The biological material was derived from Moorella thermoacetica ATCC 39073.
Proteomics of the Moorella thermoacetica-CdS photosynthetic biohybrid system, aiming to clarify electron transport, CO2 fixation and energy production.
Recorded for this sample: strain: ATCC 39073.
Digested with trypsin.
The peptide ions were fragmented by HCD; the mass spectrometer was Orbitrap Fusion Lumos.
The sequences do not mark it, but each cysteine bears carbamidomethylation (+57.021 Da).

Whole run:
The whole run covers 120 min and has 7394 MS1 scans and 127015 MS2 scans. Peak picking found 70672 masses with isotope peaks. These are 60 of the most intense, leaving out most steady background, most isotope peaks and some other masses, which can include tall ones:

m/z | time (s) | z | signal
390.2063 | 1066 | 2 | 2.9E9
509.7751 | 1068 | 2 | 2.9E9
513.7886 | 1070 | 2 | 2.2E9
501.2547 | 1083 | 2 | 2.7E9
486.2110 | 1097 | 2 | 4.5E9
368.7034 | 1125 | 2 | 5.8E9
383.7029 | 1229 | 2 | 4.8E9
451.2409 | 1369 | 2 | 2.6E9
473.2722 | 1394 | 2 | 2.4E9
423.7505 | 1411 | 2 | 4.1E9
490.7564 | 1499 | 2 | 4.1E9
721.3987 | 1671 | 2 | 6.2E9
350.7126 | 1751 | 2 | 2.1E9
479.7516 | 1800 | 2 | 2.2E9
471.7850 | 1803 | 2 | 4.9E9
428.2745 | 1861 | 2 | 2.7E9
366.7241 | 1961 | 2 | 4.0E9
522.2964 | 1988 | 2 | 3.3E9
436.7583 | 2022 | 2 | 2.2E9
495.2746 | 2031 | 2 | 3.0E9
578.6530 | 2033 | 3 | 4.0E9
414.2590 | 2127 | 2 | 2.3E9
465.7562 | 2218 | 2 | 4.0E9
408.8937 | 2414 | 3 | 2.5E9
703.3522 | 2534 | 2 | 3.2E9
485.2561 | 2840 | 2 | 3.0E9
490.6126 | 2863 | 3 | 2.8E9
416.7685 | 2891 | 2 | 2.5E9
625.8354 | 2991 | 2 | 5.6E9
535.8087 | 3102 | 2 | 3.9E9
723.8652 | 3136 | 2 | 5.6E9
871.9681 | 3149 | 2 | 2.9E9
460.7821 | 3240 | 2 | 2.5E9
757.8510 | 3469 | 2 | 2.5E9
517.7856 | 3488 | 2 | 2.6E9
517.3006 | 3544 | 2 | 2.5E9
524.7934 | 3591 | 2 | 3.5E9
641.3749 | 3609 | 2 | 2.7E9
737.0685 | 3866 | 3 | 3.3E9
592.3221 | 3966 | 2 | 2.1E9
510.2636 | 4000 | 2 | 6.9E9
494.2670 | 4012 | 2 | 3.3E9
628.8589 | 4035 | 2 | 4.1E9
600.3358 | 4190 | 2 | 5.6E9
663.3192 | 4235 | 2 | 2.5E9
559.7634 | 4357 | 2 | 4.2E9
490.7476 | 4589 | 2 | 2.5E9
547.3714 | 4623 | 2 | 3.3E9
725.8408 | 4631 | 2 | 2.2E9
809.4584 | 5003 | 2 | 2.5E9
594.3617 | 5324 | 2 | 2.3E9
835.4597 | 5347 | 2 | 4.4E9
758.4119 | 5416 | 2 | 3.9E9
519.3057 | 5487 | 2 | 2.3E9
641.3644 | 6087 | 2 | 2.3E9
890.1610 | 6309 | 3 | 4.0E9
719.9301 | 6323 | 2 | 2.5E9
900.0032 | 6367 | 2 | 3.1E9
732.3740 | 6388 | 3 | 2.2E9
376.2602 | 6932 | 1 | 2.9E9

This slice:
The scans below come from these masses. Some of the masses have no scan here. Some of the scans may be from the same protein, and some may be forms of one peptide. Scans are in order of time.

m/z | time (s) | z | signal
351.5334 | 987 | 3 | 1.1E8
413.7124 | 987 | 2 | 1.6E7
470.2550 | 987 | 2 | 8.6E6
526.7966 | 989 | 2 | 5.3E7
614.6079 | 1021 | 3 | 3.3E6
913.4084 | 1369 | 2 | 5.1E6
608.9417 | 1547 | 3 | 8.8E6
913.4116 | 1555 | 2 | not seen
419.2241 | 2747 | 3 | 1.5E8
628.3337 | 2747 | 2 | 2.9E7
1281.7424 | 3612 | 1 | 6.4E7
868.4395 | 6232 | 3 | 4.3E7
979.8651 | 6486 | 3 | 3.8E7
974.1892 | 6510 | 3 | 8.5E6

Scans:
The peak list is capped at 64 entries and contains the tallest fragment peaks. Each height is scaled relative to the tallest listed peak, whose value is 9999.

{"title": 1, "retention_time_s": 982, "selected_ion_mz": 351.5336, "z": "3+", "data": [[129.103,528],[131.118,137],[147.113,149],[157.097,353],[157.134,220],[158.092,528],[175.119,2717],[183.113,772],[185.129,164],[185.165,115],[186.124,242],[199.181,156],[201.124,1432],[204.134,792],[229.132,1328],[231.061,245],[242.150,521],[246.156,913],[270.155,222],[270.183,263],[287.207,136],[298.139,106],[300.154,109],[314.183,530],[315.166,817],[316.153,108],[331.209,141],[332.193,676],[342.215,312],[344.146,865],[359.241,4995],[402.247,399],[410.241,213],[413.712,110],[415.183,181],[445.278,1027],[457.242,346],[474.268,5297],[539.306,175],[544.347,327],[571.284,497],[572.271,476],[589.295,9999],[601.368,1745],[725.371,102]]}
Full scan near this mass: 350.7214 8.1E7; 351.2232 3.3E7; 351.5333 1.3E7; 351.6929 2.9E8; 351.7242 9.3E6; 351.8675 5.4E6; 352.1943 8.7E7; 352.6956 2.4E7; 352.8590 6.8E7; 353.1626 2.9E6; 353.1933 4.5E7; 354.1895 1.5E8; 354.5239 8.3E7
Peaks accounted for: {"y1+ +R": 175.12, "y3+ +VG": 331.21, "y4+ +A": 402.25, "y5+ +H": 539.31, "y5++": 270.16, "y7+ +GE": 725.37, "y8++ +T": 413.71, "y1-NH3+": 158.09, "y3-NH3+": 314.18, "a2+": 199.18}
First choice: LLTGEHAVGR
Estimated probability: 90%
Next best: none found
Source protein: Phosphopentomutase (deoB, Q2RID0)
Another precursor seems to contribute: VGVLQGK [z=2] - y1+ 147.11, b2+ 157.10, y2+ 204.13, y3+ 332.19, y4+ 445.28, y5+ 544.35, y6+ 601.37

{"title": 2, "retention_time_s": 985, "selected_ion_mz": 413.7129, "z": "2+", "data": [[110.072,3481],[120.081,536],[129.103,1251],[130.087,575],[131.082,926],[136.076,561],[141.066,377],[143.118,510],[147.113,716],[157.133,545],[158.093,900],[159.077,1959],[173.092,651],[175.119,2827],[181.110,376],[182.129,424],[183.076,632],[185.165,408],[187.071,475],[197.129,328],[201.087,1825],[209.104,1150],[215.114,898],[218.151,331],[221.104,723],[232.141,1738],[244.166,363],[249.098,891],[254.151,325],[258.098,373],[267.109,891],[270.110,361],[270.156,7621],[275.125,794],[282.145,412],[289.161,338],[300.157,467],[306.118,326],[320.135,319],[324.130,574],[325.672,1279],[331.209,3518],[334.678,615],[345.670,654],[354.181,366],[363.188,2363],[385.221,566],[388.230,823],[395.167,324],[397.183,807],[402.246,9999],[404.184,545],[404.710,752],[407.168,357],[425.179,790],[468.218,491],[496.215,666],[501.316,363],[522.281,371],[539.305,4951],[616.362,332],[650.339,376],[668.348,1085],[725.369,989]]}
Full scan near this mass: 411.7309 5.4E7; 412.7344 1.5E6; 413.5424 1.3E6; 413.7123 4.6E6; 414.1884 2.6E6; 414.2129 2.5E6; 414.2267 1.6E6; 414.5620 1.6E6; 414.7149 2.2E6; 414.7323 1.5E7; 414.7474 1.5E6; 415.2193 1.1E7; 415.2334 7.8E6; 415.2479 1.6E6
Against scan 1, the neutral mass is about 226.17 Da lighter. The two peak together, so the shorter may have broken off the longer in the ion source. Shared peaks include scan 1's y1+, y3+, y4+, y5+, y5++ and y7+.
Peaks accounted for: {"y1+ +R": 175.12, "y2+ +G": 232.14, "y3+ +V": 331.21, "y4+ +A": 402.25, "y5+ +H": 539.31, "y5++": 270.16, "y6+ +E": 668.35, "y6++": 334.68, "y7+ +G": 725.37, "y7++": 363.19, "b2+ +TG": 159.08, "b4+ +EH": 425.18, "b5+ +A": 496.22, "y1-NH3+": 158.09, "y2-NH3+": 215.11, "y4-NH3+": 385.22, "y5-NH3+": 522.28, "y6-H2O+": 650.34, "y6-H2O++": 325.67, "y7-H2O++": 354.18, "b2-H2O+": 141.07, "b3-H2O+": 270.11, "b4-H2O+": 407.17, "a2+": 131.08, "a4+": 397.18, "a5+": 468.22, "p-H2O++": 404.71, "internal-HA-CO": 181.11, "internal-GE": 187.07, "internal-HA": 209.10, "internal-EH-H2O": 249.10, "internal-EH": 267.11, "internal-GEH-H2O": 306.12, "internal-GEH": 324.13, "internal-GEHA": 395.17, "imm. H": 110.07}
First choice: TGEHAVGR
Estimated probability: 99%
Next best: none found
Source protein: Phosphopentomutase (deoB, Q2RID0)

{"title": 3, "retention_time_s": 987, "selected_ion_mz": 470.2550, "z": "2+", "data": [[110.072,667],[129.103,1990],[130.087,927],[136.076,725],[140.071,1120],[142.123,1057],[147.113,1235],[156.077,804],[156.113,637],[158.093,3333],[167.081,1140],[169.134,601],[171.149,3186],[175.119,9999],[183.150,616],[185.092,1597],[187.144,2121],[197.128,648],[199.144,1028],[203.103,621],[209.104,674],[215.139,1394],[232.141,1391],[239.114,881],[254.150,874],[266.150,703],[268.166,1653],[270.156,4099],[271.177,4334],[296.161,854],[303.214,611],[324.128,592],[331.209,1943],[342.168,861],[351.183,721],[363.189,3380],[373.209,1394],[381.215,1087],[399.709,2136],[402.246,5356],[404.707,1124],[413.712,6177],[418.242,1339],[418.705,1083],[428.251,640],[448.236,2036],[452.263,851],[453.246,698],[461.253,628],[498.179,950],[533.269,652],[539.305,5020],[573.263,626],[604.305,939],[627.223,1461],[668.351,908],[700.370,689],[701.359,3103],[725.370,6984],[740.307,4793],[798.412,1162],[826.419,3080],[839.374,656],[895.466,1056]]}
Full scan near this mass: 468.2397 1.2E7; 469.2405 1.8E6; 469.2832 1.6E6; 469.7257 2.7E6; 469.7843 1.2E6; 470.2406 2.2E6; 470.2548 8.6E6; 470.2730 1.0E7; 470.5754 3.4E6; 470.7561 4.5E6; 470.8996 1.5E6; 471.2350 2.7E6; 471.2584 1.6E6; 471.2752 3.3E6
Relative to scan 1, the neutral mass is about 113.08 Da lighter. The two peak together, so the shorter may have broken off the longer in the ion source. Recurring here: scan 1's y1+, y3+, y4+, y5+, y5++, y7+ and y8++.
Peaks accounted for: {"y1+ +R": 175.12, "y2+ +G": 232.14, "y3+ +V": 331.21, "y4+ +A": 402.25, "y5+ +H": 539.31, "y5++": 270.16, "y6+ +E": 668.35, "y7+ +G": 725.37, "y7++": 363.19, "y8+ +T": 826.42, "y8++": 413.71, "b2+ +LT": 215.14, "y1-NH3+": 158.09, "y8-H2O++": 404.71, "b2-H2O+": 197.13, "b3-H2O+": 254.15, "a2+": 187.14, "p-H2O++": 461.25, "internal-HA": 209.10, "internal-GEH": 324.13, "imm. H": 110.07}
First choice: LTGEHAVGR
Estimated probability: 99%
Next best: none found
Source protein: Phosphopentomutase (deoB, Q2RID0)

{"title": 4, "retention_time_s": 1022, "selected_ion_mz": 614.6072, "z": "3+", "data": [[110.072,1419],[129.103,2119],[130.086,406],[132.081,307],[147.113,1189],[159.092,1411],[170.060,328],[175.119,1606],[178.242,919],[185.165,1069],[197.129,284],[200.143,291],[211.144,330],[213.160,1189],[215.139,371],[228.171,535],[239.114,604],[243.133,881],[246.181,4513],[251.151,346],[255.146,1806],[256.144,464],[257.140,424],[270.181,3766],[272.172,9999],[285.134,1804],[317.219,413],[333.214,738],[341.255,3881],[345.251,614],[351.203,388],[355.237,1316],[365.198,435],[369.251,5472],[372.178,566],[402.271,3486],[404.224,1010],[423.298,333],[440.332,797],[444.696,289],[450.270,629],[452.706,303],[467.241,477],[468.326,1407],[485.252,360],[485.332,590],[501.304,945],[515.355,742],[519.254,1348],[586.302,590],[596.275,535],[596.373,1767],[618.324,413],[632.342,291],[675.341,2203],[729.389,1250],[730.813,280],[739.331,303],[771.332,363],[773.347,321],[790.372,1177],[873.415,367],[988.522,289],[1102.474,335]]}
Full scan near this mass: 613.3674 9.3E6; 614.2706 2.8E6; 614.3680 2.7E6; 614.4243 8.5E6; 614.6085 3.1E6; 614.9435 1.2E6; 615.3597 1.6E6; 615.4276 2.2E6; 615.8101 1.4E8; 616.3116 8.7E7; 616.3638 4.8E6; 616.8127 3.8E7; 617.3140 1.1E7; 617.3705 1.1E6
Peaks accounted for: {"y1+ +R": 175.12, "y3+ +QT": 404.22, "y4+ +D": 519.25, "y5+ +V": 618.32, "y13++": 771.33, "b5+": 675.34, "b6+ +D": 790.37, "b7++ +N": 452.71, "y7-NH3+": 773.35, "y8-CH4SO+": 873.42, "y10-CH4SO+": 1102.47, "y13-CH4SO++": 739.33, "a2+": 272.17, "imm. H": 110.07, "imm. W": 159.09}
First choice: WIHTHDNM(ox)DGVDQTR selected as M+1
Estimated probability: 95%
Next best: none found
Source protein: Phosphopentomutase (deoB, Q2RID0)

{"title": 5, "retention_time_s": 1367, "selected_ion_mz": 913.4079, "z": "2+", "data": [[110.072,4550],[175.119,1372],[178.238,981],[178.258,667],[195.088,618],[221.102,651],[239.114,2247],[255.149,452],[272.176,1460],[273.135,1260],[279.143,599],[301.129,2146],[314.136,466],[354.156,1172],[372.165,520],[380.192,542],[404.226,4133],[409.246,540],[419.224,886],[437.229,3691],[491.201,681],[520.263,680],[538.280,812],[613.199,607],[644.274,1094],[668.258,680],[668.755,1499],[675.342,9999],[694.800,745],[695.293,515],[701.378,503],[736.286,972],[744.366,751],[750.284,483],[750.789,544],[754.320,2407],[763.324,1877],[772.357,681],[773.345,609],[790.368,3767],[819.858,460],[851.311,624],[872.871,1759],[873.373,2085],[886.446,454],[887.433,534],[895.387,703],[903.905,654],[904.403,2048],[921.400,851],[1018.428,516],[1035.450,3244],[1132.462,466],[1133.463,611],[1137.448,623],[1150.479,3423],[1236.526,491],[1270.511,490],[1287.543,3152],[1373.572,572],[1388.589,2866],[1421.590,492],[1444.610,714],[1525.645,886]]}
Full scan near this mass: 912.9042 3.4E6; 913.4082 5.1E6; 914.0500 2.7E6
Peaks accounted for: {"y1+ +R": 175.12, "y3+ +QT": 404.23, "y8+": 921.40, "y11+ +HDN": 1287.54, "y11++": 644.27, "y12+ +T": 1388.59, "y12++": 694.80, "y13+ +H": 1525.65, "y13++": 763.32, "y14++ +I": 819.86, "b3+ +WIH": 437.23, "b4+ +T": 538.28, "b5+ +H": 675.34, "b6+ +D": 790.37, "b7+ +N": 904.40, "b8+ +M": 1035.45, "b9+ +D": 1150.48, "b12+ +GVD": 1421.59, "y7-NH3+": 773.35, "y11-NH3+": 1270.51, "y13-H2O++": 754.32, "b3-H2O+": 419.22, "b4-H2O+": 520.26, "b6-H2O+": 772.36, "b8-NH3+": 1018.43, "b9-H2O+": 1132.46, "b9-NH3+": 1133.46, "a2+": 272.18, "p-H2O++": 903.91, "internal-HT-H2O": 221.10, "internal-HT": 239.11, "internal-HTHD": 491.20, "imm. H": 110.07}
First choice: WIHTHDNMDGVDQTR selected as M+1
Estimated probability: 99%
Next best: none found
Source protein: Phosphopentomutase (deoB, Q2RID0)

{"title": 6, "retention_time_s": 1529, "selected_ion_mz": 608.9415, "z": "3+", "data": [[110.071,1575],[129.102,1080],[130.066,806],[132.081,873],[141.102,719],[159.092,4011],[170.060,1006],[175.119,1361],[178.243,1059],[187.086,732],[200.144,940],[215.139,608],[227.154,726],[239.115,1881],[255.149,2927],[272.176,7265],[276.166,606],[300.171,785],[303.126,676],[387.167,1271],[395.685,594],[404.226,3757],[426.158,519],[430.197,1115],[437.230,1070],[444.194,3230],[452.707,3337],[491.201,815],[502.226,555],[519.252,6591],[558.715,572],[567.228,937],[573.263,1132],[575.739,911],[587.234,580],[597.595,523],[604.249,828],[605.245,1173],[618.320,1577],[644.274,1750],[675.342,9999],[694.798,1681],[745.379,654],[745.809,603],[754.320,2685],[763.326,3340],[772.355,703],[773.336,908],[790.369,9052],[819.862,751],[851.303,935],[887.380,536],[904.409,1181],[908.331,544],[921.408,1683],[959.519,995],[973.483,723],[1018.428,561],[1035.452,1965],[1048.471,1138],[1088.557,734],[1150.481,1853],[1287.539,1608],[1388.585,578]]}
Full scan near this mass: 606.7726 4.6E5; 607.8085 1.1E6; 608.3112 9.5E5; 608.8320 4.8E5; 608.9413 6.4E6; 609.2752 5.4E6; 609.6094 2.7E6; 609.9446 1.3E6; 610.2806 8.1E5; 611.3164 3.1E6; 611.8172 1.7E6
Peaks accounted for: {"y1+ +R": 175.12, "y2+ +T": 276.17, "y3+ +Q": 404.23, "y4+ +D": 519.25, "y5+ +V": 618.32, "y8+ +MDG": 921.41, "y11+ +HDN": 1287.54, "y11++": 644.27, "y12+ +T": 1388.59, "y12++": 694.80, "y13++ +H": 763.33, "y14++ +I": 819.86, "b2+ +WI": 300.17, "b3+ +H": 437.23, "b5+ +TH": 675.34, "b6+ +D": 790.37, "b6++": 395.69, "b7+ +N": 904.41, "b7++": 452.71, "b8+ +M": 1035.45, "b9+ +D": 1150.48, "b9++": 575.74, "b10++ +G": 604.25, "y4-NH3+": 502.23, "y7-NH3+": 773.34, "y13-H2O++": 754.32, "b6-H2O+": 772.36, "b7-NH3+": 887.38, "b7-NH3++": 444.19, "b8-NH3+": 1018.43, "b9-NH3++": 567.23, "a2+": 272.18, "internal-HT": 239.12, "internal-HTHD": 491.20, "imm. H": 110.07, "imm. W": 159.09}
First choice: WIHTHDNMDGVDQTR
Estimated probability: 99%
Next best: none found
Source protein: Phosphopentomutase (deoB, Q2RID0)

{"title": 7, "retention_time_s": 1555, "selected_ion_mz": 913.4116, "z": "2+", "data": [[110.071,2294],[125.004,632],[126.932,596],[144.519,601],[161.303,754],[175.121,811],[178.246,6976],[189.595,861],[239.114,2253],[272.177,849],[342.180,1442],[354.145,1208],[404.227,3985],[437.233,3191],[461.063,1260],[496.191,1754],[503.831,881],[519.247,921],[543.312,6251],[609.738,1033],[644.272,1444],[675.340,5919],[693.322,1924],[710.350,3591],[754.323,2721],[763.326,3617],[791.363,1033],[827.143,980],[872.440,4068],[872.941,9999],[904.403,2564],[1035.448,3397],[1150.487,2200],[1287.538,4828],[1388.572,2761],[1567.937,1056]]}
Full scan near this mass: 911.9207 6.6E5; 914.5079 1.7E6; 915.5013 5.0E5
Peaks accounted for: {"y1+ +R": 175.12, "y3+ +QT": 404.23, "y4+ +D": 519.25, "y11+": 1287.54, "y11++": 644.27, "y12+ +T": 1388.57, "y13++ +H": 763.33, "b3+ +WIH": 437.23, "b5+ +TH": 675.34, "b7+ +DN": 904.40, "b8+ +M": 1035.45, "b9+ +D": 1150.49, "y13-H2O++": 754.32, "a2+": 272.18, "internal-HT": 239.11, "imm. H": 110.07}
First choice: WIHTHDNMDGVDQTR selected as M+1
Estimated probability: 99%
Next best: none found
Source protein: Phosphopentomutase (deoB, Q2RID0)

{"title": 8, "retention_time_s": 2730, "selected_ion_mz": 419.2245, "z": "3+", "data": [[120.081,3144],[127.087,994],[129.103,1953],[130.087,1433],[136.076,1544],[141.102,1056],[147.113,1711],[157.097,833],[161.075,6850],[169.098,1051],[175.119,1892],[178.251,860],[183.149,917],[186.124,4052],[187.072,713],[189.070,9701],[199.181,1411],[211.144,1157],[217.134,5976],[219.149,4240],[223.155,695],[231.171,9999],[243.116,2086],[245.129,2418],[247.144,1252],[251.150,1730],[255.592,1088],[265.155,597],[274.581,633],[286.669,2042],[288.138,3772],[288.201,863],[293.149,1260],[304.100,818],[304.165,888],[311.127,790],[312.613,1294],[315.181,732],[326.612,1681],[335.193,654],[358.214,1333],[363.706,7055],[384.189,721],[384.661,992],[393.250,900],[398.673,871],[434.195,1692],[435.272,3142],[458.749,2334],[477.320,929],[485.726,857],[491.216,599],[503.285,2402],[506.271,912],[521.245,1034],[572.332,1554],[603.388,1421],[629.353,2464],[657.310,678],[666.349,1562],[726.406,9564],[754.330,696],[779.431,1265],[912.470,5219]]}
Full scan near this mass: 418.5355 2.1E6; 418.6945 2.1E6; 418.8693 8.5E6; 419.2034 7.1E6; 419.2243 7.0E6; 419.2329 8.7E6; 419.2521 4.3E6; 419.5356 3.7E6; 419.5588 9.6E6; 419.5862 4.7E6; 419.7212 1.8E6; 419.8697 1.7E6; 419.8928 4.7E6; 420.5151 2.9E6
Peaks accounted for: {"y1+ +R": 175.12, "y2+ +I": 288.20, "y3+ +F": 435.27, "y4+ +H": 572.33, "y4++": 286.67, "y5+ +G": 629.35, "y5++": 315.18, "y6+ +P": 726.41, "y6++": 363.71, "y8+ +GE": 912.47, "y9++ +V": 506.27, "b2+ +PF": 245.13, "a2+": 217.13, "internal-FVG": 304.17, "imm. F": 120.08}
First choice: PFVGEPGHFIR
Estimated probability: 99%
Next best: none found
Source protein: Phosphopentomutase (deoB, Q2RID0)

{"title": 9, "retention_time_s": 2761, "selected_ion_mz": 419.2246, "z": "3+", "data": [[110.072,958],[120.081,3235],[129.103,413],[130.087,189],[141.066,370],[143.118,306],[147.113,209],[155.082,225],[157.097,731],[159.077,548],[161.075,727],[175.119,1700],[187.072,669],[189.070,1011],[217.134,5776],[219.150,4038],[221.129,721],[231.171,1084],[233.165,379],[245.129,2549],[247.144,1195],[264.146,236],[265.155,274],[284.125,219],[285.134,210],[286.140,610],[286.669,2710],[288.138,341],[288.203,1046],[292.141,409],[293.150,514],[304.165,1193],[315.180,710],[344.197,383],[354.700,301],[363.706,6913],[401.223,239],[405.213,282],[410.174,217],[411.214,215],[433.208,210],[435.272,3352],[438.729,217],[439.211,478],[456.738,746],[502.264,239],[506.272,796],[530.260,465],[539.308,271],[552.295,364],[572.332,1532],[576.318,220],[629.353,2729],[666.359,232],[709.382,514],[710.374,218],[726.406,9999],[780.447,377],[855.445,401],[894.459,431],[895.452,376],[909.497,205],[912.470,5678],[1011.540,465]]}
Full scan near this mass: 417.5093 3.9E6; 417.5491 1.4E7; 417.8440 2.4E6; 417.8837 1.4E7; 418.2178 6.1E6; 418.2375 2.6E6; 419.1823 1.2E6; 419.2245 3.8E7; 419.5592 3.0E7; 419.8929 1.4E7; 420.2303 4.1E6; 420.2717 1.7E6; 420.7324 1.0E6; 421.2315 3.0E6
Same precursor as scan 8. Shared peaks include scan 8's y4+, y4++, y5+, y5++, y6+, y6++, y8+ and y9++.
Peaks accounted for: {"y1+ +R": 175.12, "y2+ +I": 288.20, "y3+ +F": 435.27, "y4+ +H": 572.33, "y4++": 286.67, "y5+ +G": 629.35, "y5++": 315.18, "y6+ +P": 726.41, "y6++": 363.71, "y7+ +E": 855.45, "y8+ +G": 912.47, "y8++": 456.74, "y9+ +V": 1011.54, "y9++": 506.27, "b2+ +PF": 245.13, "b3+ +V": 344.20, "b4+ +G": 401.22, "b5+ +E": 530.26, "y6-NH3+": 709.38, "y8-H2O+": 894.46, "y8-NH3+": 895.45, "a2+": 217.13, "a5+": 502.26, "internal-VG-CO": 129.10, "internal-PG": 155.08, "internal-VG": 157.10, "internal-GE-CO": 159.08, "internal-GE": 187.07, "internal-FV-CO": 219.15, "internal-FV": 247.14, "internal-GEP": 284.13, "internal-HF": 285.13, "internal-VGE": 286.14, "internal-PGH": 292.14, "internal-FVG": 304.17, "internal-FVGE": 433.21, "internal-PGHF": 439.21, "internal-PGHFI": 552.30, "imm. H": 110.07, "imm. F": 120.08}
First choice: PFVGEPGHFIR
Estimated probability: 99%
Next best: none found
Source protein: Phosphopentomutase (deoB, Q2RID0)

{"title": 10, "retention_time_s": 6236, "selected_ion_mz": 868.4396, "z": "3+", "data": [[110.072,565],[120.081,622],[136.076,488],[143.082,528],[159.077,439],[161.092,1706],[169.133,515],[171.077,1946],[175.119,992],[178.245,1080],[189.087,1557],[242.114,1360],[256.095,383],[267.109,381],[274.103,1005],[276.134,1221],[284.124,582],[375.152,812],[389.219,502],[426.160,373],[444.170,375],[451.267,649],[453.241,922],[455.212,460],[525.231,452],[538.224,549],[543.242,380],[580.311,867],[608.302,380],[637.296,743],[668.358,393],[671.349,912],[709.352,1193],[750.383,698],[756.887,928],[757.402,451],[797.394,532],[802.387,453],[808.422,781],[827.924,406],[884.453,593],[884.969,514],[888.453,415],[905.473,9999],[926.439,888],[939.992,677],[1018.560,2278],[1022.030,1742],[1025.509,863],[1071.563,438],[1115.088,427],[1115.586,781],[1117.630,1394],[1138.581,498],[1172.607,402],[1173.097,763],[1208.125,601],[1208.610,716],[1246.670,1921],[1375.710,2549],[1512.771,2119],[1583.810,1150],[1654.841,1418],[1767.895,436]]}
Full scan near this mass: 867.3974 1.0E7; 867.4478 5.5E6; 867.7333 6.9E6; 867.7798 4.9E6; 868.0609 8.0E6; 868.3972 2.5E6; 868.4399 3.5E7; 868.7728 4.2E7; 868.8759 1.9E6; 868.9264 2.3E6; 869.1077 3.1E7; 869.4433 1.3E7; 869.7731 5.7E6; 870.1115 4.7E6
Peaks accounted for: {"y1+ +R": 175.12, "y3+ +LY": 451.27, "y4+ +E": 580.31, "y5+ +E": 709.35, "y6+ +V": 808.42, "y7+ +P": 905.47, "y7++": 453.24, "y8+ +I": 1018.56, "y9+ +V": 1117.63, "y10+ +E": 1246.67, "y11+ +E": 1375.71, "y12+ +H": 1512.77, "y12++": 756.89, "y13+ +A": 1583.81, "y14+ +A": 1654.84, "y14++": 827.92, "y17++ +FQI": 1022.03, "y18++ +V": 1071.56, "y19++ +S": 1115.09, "y20++ +D": 1172.61, "y21++ +A": 1208.13, "b2+ +TS": 189.09, "b4+ +AD": 375.15, "y7-NH3+": 888.45, "y16-NH3++": 939.99, "b2-H2O+": 171.08, "b3-H2O+": 242.11, "b5-H2O+": 444.17, "b6-H2O+": 543.24, "a2+": 161.09, "internal-AA": 143.08, "internal-SA": 159.08, "internal-SAD-H2O": 256.10, "internal-HE": 267.11, "internal-SAD": 274.10, "internal-FQ": 276.13, "internal-FQI": 389.22, "internal-PVEE": 455.21, "imm. H": 110.07, "imm. F": 120.08, "imm. Y": 136.08, "y19++ M+1": 1115.59}
First choice: TSADSVFQIAAHEEVIPVEELYR
Estimated probability: 99%
Next best: none found
Source protein: Phosphopentomutase (deoB, Q2RID0)

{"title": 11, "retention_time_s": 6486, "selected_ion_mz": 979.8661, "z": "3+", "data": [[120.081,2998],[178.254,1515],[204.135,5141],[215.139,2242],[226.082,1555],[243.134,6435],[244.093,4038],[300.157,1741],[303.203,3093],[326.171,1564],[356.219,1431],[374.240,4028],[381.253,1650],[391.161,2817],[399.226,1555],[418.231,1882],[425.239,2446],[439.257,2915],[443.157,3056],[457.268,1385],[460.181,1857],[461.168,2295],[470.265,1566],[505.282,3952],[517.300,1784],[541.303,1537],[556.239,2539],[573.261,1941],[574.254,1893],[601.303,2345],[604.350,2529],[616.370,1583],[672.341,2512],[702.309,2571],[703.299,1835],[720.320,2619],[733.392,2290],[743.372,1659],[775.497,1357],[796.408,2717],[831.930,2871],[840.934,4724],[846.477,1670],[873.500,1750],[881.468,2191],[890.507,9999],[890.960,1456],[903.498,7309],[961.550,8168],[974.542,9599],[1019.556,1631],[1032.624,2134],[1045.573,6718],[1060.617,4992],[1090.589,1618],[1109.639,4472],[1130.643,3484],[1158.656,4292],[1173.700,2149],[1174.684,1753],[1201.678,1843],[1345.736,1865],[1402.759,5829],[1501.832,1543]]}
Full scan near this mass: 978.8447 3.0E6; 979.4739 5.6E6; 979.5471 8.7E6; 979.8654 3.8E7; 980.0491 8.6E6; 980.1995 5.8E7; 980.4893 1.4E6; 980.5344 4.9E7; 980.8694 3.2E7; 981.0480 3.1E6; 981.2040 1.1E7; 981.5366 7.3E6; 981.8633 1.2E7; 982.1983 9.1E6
Peaks accounted for: {"y2+ +GK": 204.14, "y3+ +V": 303.20, "y4+ +A": 374.24, "y5+ +M": 505.28, "y6+ +V": 604.35, "y7+ +E": 733.39, "y8+ +L": 846.48, "y9+ +G": 903.50, "y10+ +A": 974.54, "y11+ +A": 1045.57, "y12+ +I": 1158.66, "y22++": 1109.64, "b2+ +QD": 244.09, "b3+ +F": 391.16, "b6+ +SLE": 720.32, "b15++": 840.93, "b2-H2O+": 226.08, "b4-H2O+": 460.18, "b4-NH3+": 461.17, "b5-NH3+": 574.25, "b6-H2O+": 702.31, "b6-NH3+": 703.30, "b14-H2O++": 796.41, "b15-H2O++": 831.93, "b16-H2O++": 881.47, "internal-TL": 215.14, "internal-LDA": 300.16, "internal-LDAV": 399.23, "imm. F": 120.08}
First choice: QDFSLEPPRPTLLDAVIAAGLEVMAVGK
Estimated probability: 99%
Next best: none found
Source protein: Phosphopentomutase (deoB, Q2RID0)
Another precursor seems to contribute: IELTVGGSAGVTGTVVVAEAK [z=2] - b2+ 243.13, b3+ 356.22, y4+ 418.23, b4+ 457.27, y5+ 517.30, y6+ 616.37, y9+ 873.50, y12+ 1130.64, y13+ 1201.68, y15+ 1345.74, y16+ 1402.76, y17+ 1501.83

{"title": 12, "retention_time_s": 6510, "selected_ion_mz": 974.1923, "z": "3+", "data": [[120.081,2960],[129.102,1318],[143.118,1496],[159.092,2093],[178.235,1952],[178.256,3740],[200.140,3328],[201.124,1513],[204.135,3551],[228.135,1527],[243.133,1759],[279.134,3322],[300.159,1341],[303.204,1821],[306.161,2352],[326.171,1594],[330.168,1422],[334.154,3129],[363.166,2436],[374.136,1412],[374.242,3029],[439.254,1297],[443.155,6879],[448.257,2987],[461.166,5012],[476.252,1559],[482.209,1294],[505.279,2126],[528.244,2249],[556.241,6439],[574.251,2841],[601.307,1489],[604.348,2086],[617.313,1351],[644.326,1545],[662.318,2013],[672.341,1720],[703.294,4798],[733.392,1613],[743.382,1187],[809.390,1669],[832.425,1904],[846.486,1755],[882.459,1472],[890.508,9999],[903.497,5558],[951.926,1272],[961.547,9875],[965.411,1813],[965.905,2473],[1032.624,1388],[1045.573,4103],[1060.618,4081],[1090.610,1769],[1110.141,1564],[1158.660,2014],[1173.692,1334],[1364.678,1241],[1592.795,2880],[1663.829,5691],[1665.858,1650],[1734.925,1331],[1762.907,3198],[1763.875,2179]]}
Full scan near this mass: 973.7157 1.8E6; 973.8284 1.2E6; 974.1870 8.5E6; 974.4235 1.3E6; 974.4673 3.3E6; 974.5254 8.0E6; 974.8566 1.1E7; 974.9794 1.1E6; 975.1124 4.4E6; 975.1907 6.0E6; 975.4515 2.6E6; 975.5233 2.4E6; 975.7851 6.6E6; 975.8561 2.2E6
Compared with scan 11, this peptide measures about 17.02 Da lighter. Recurring here: scan 11's y4+, y5+, y6+, y7+, y8+, y9+, y11+ and y12+. Shifted by that mass, divided by the ion's charge: scan 11's b3+ to 374.14, b6+ to 703.29, b15++ to 832.43.
Peaks accounted for: {"y2+ +GK": 204.14, "y3+ +V": 303.20, "y4+ +A": 374.24, "y5+ +M": 505.28, "y6+ +V": 604.35, "y7+ +E": 733.39, "y8+ +L": 846.49, "y9+ +G": 903.50, "y11+ +AA": 1045.57, "y12+ +I": 1158.66, "b3+ +(pyro)-QDF": 374.14, "b4+ +S": 461.17, "b5+ +L": 574.25, "b6+ +E": 703.29, "b12+": 1364.68, "b14+ +LD": 1592.80, "b15+ +A": 1663.83, "b15++": 832.43, "b16+ +V": 1762.91, "y1-H2O+": 129.10, "b4-H2O+": 443.16, "b5-H2O+": 556.24, "internal-SL": 201.12, "internal-AVG": 228.14, "internal-LE": 243.13, "internal-LDA": 300.16, "internal-SLE": 330.17, "imm. F": 120.08}
First choice: (pyro)-QDFSLEPPRPTLLDAVIAAGLEVMAVGK
Estimated probability: 99%
Next best: none found
Source protein: Phosphopentomutase (deoB, Q2RID0)

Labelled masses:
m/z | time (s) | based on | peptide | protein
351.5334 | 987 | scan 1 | LLTGEHAVGR | deoB
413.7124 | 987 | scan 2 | TGEHAVGR | deoB
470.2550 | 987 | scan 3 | LTGEHAVGR | deoB
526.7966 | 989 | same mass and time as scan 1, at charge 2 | LLTGEHAVGR | deoB
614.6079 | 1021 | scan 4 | WIHTHDNM(ox)DGVDQTR selected as M+1 | deoB
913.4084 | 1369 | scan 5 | WIHTHDNMDGVDQTR selected as M+1 | deoB
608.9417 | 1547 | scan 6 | WIHTHDNMDGVDQTR | deoB
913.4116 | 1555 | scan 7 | WIHTHDNMDGVDQTR selected as M+1 | deoB
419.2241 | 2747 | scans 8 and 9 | PFVGEPGHFIR | deoB
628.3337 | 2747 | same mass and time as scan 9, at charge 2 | PFVGEPGHFIR | deoB
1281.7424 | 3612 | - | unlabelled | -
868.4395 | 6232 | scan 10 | TSADSVFQIAAHEEVIPVEELYR | deoB
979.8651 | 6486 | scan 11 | QDFSLEPPRPTLLDAVIAAGLEVMAVGK | deoB
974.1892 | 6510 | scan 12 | (pyro)-QDFSLEPPRPTLLDAVIAAGLEVMAVGK | deoB

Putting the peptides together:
- Scans 1, 2, 3, 4, 5, 6, 7, 8, 9, 10, 11 and 12: 7 peptides of Phosphopentomutase (deoB, Q2RID0). These scans cover residues 151-173, 181-190, 195-205, 210-237 and 250-264 of its 389 residues.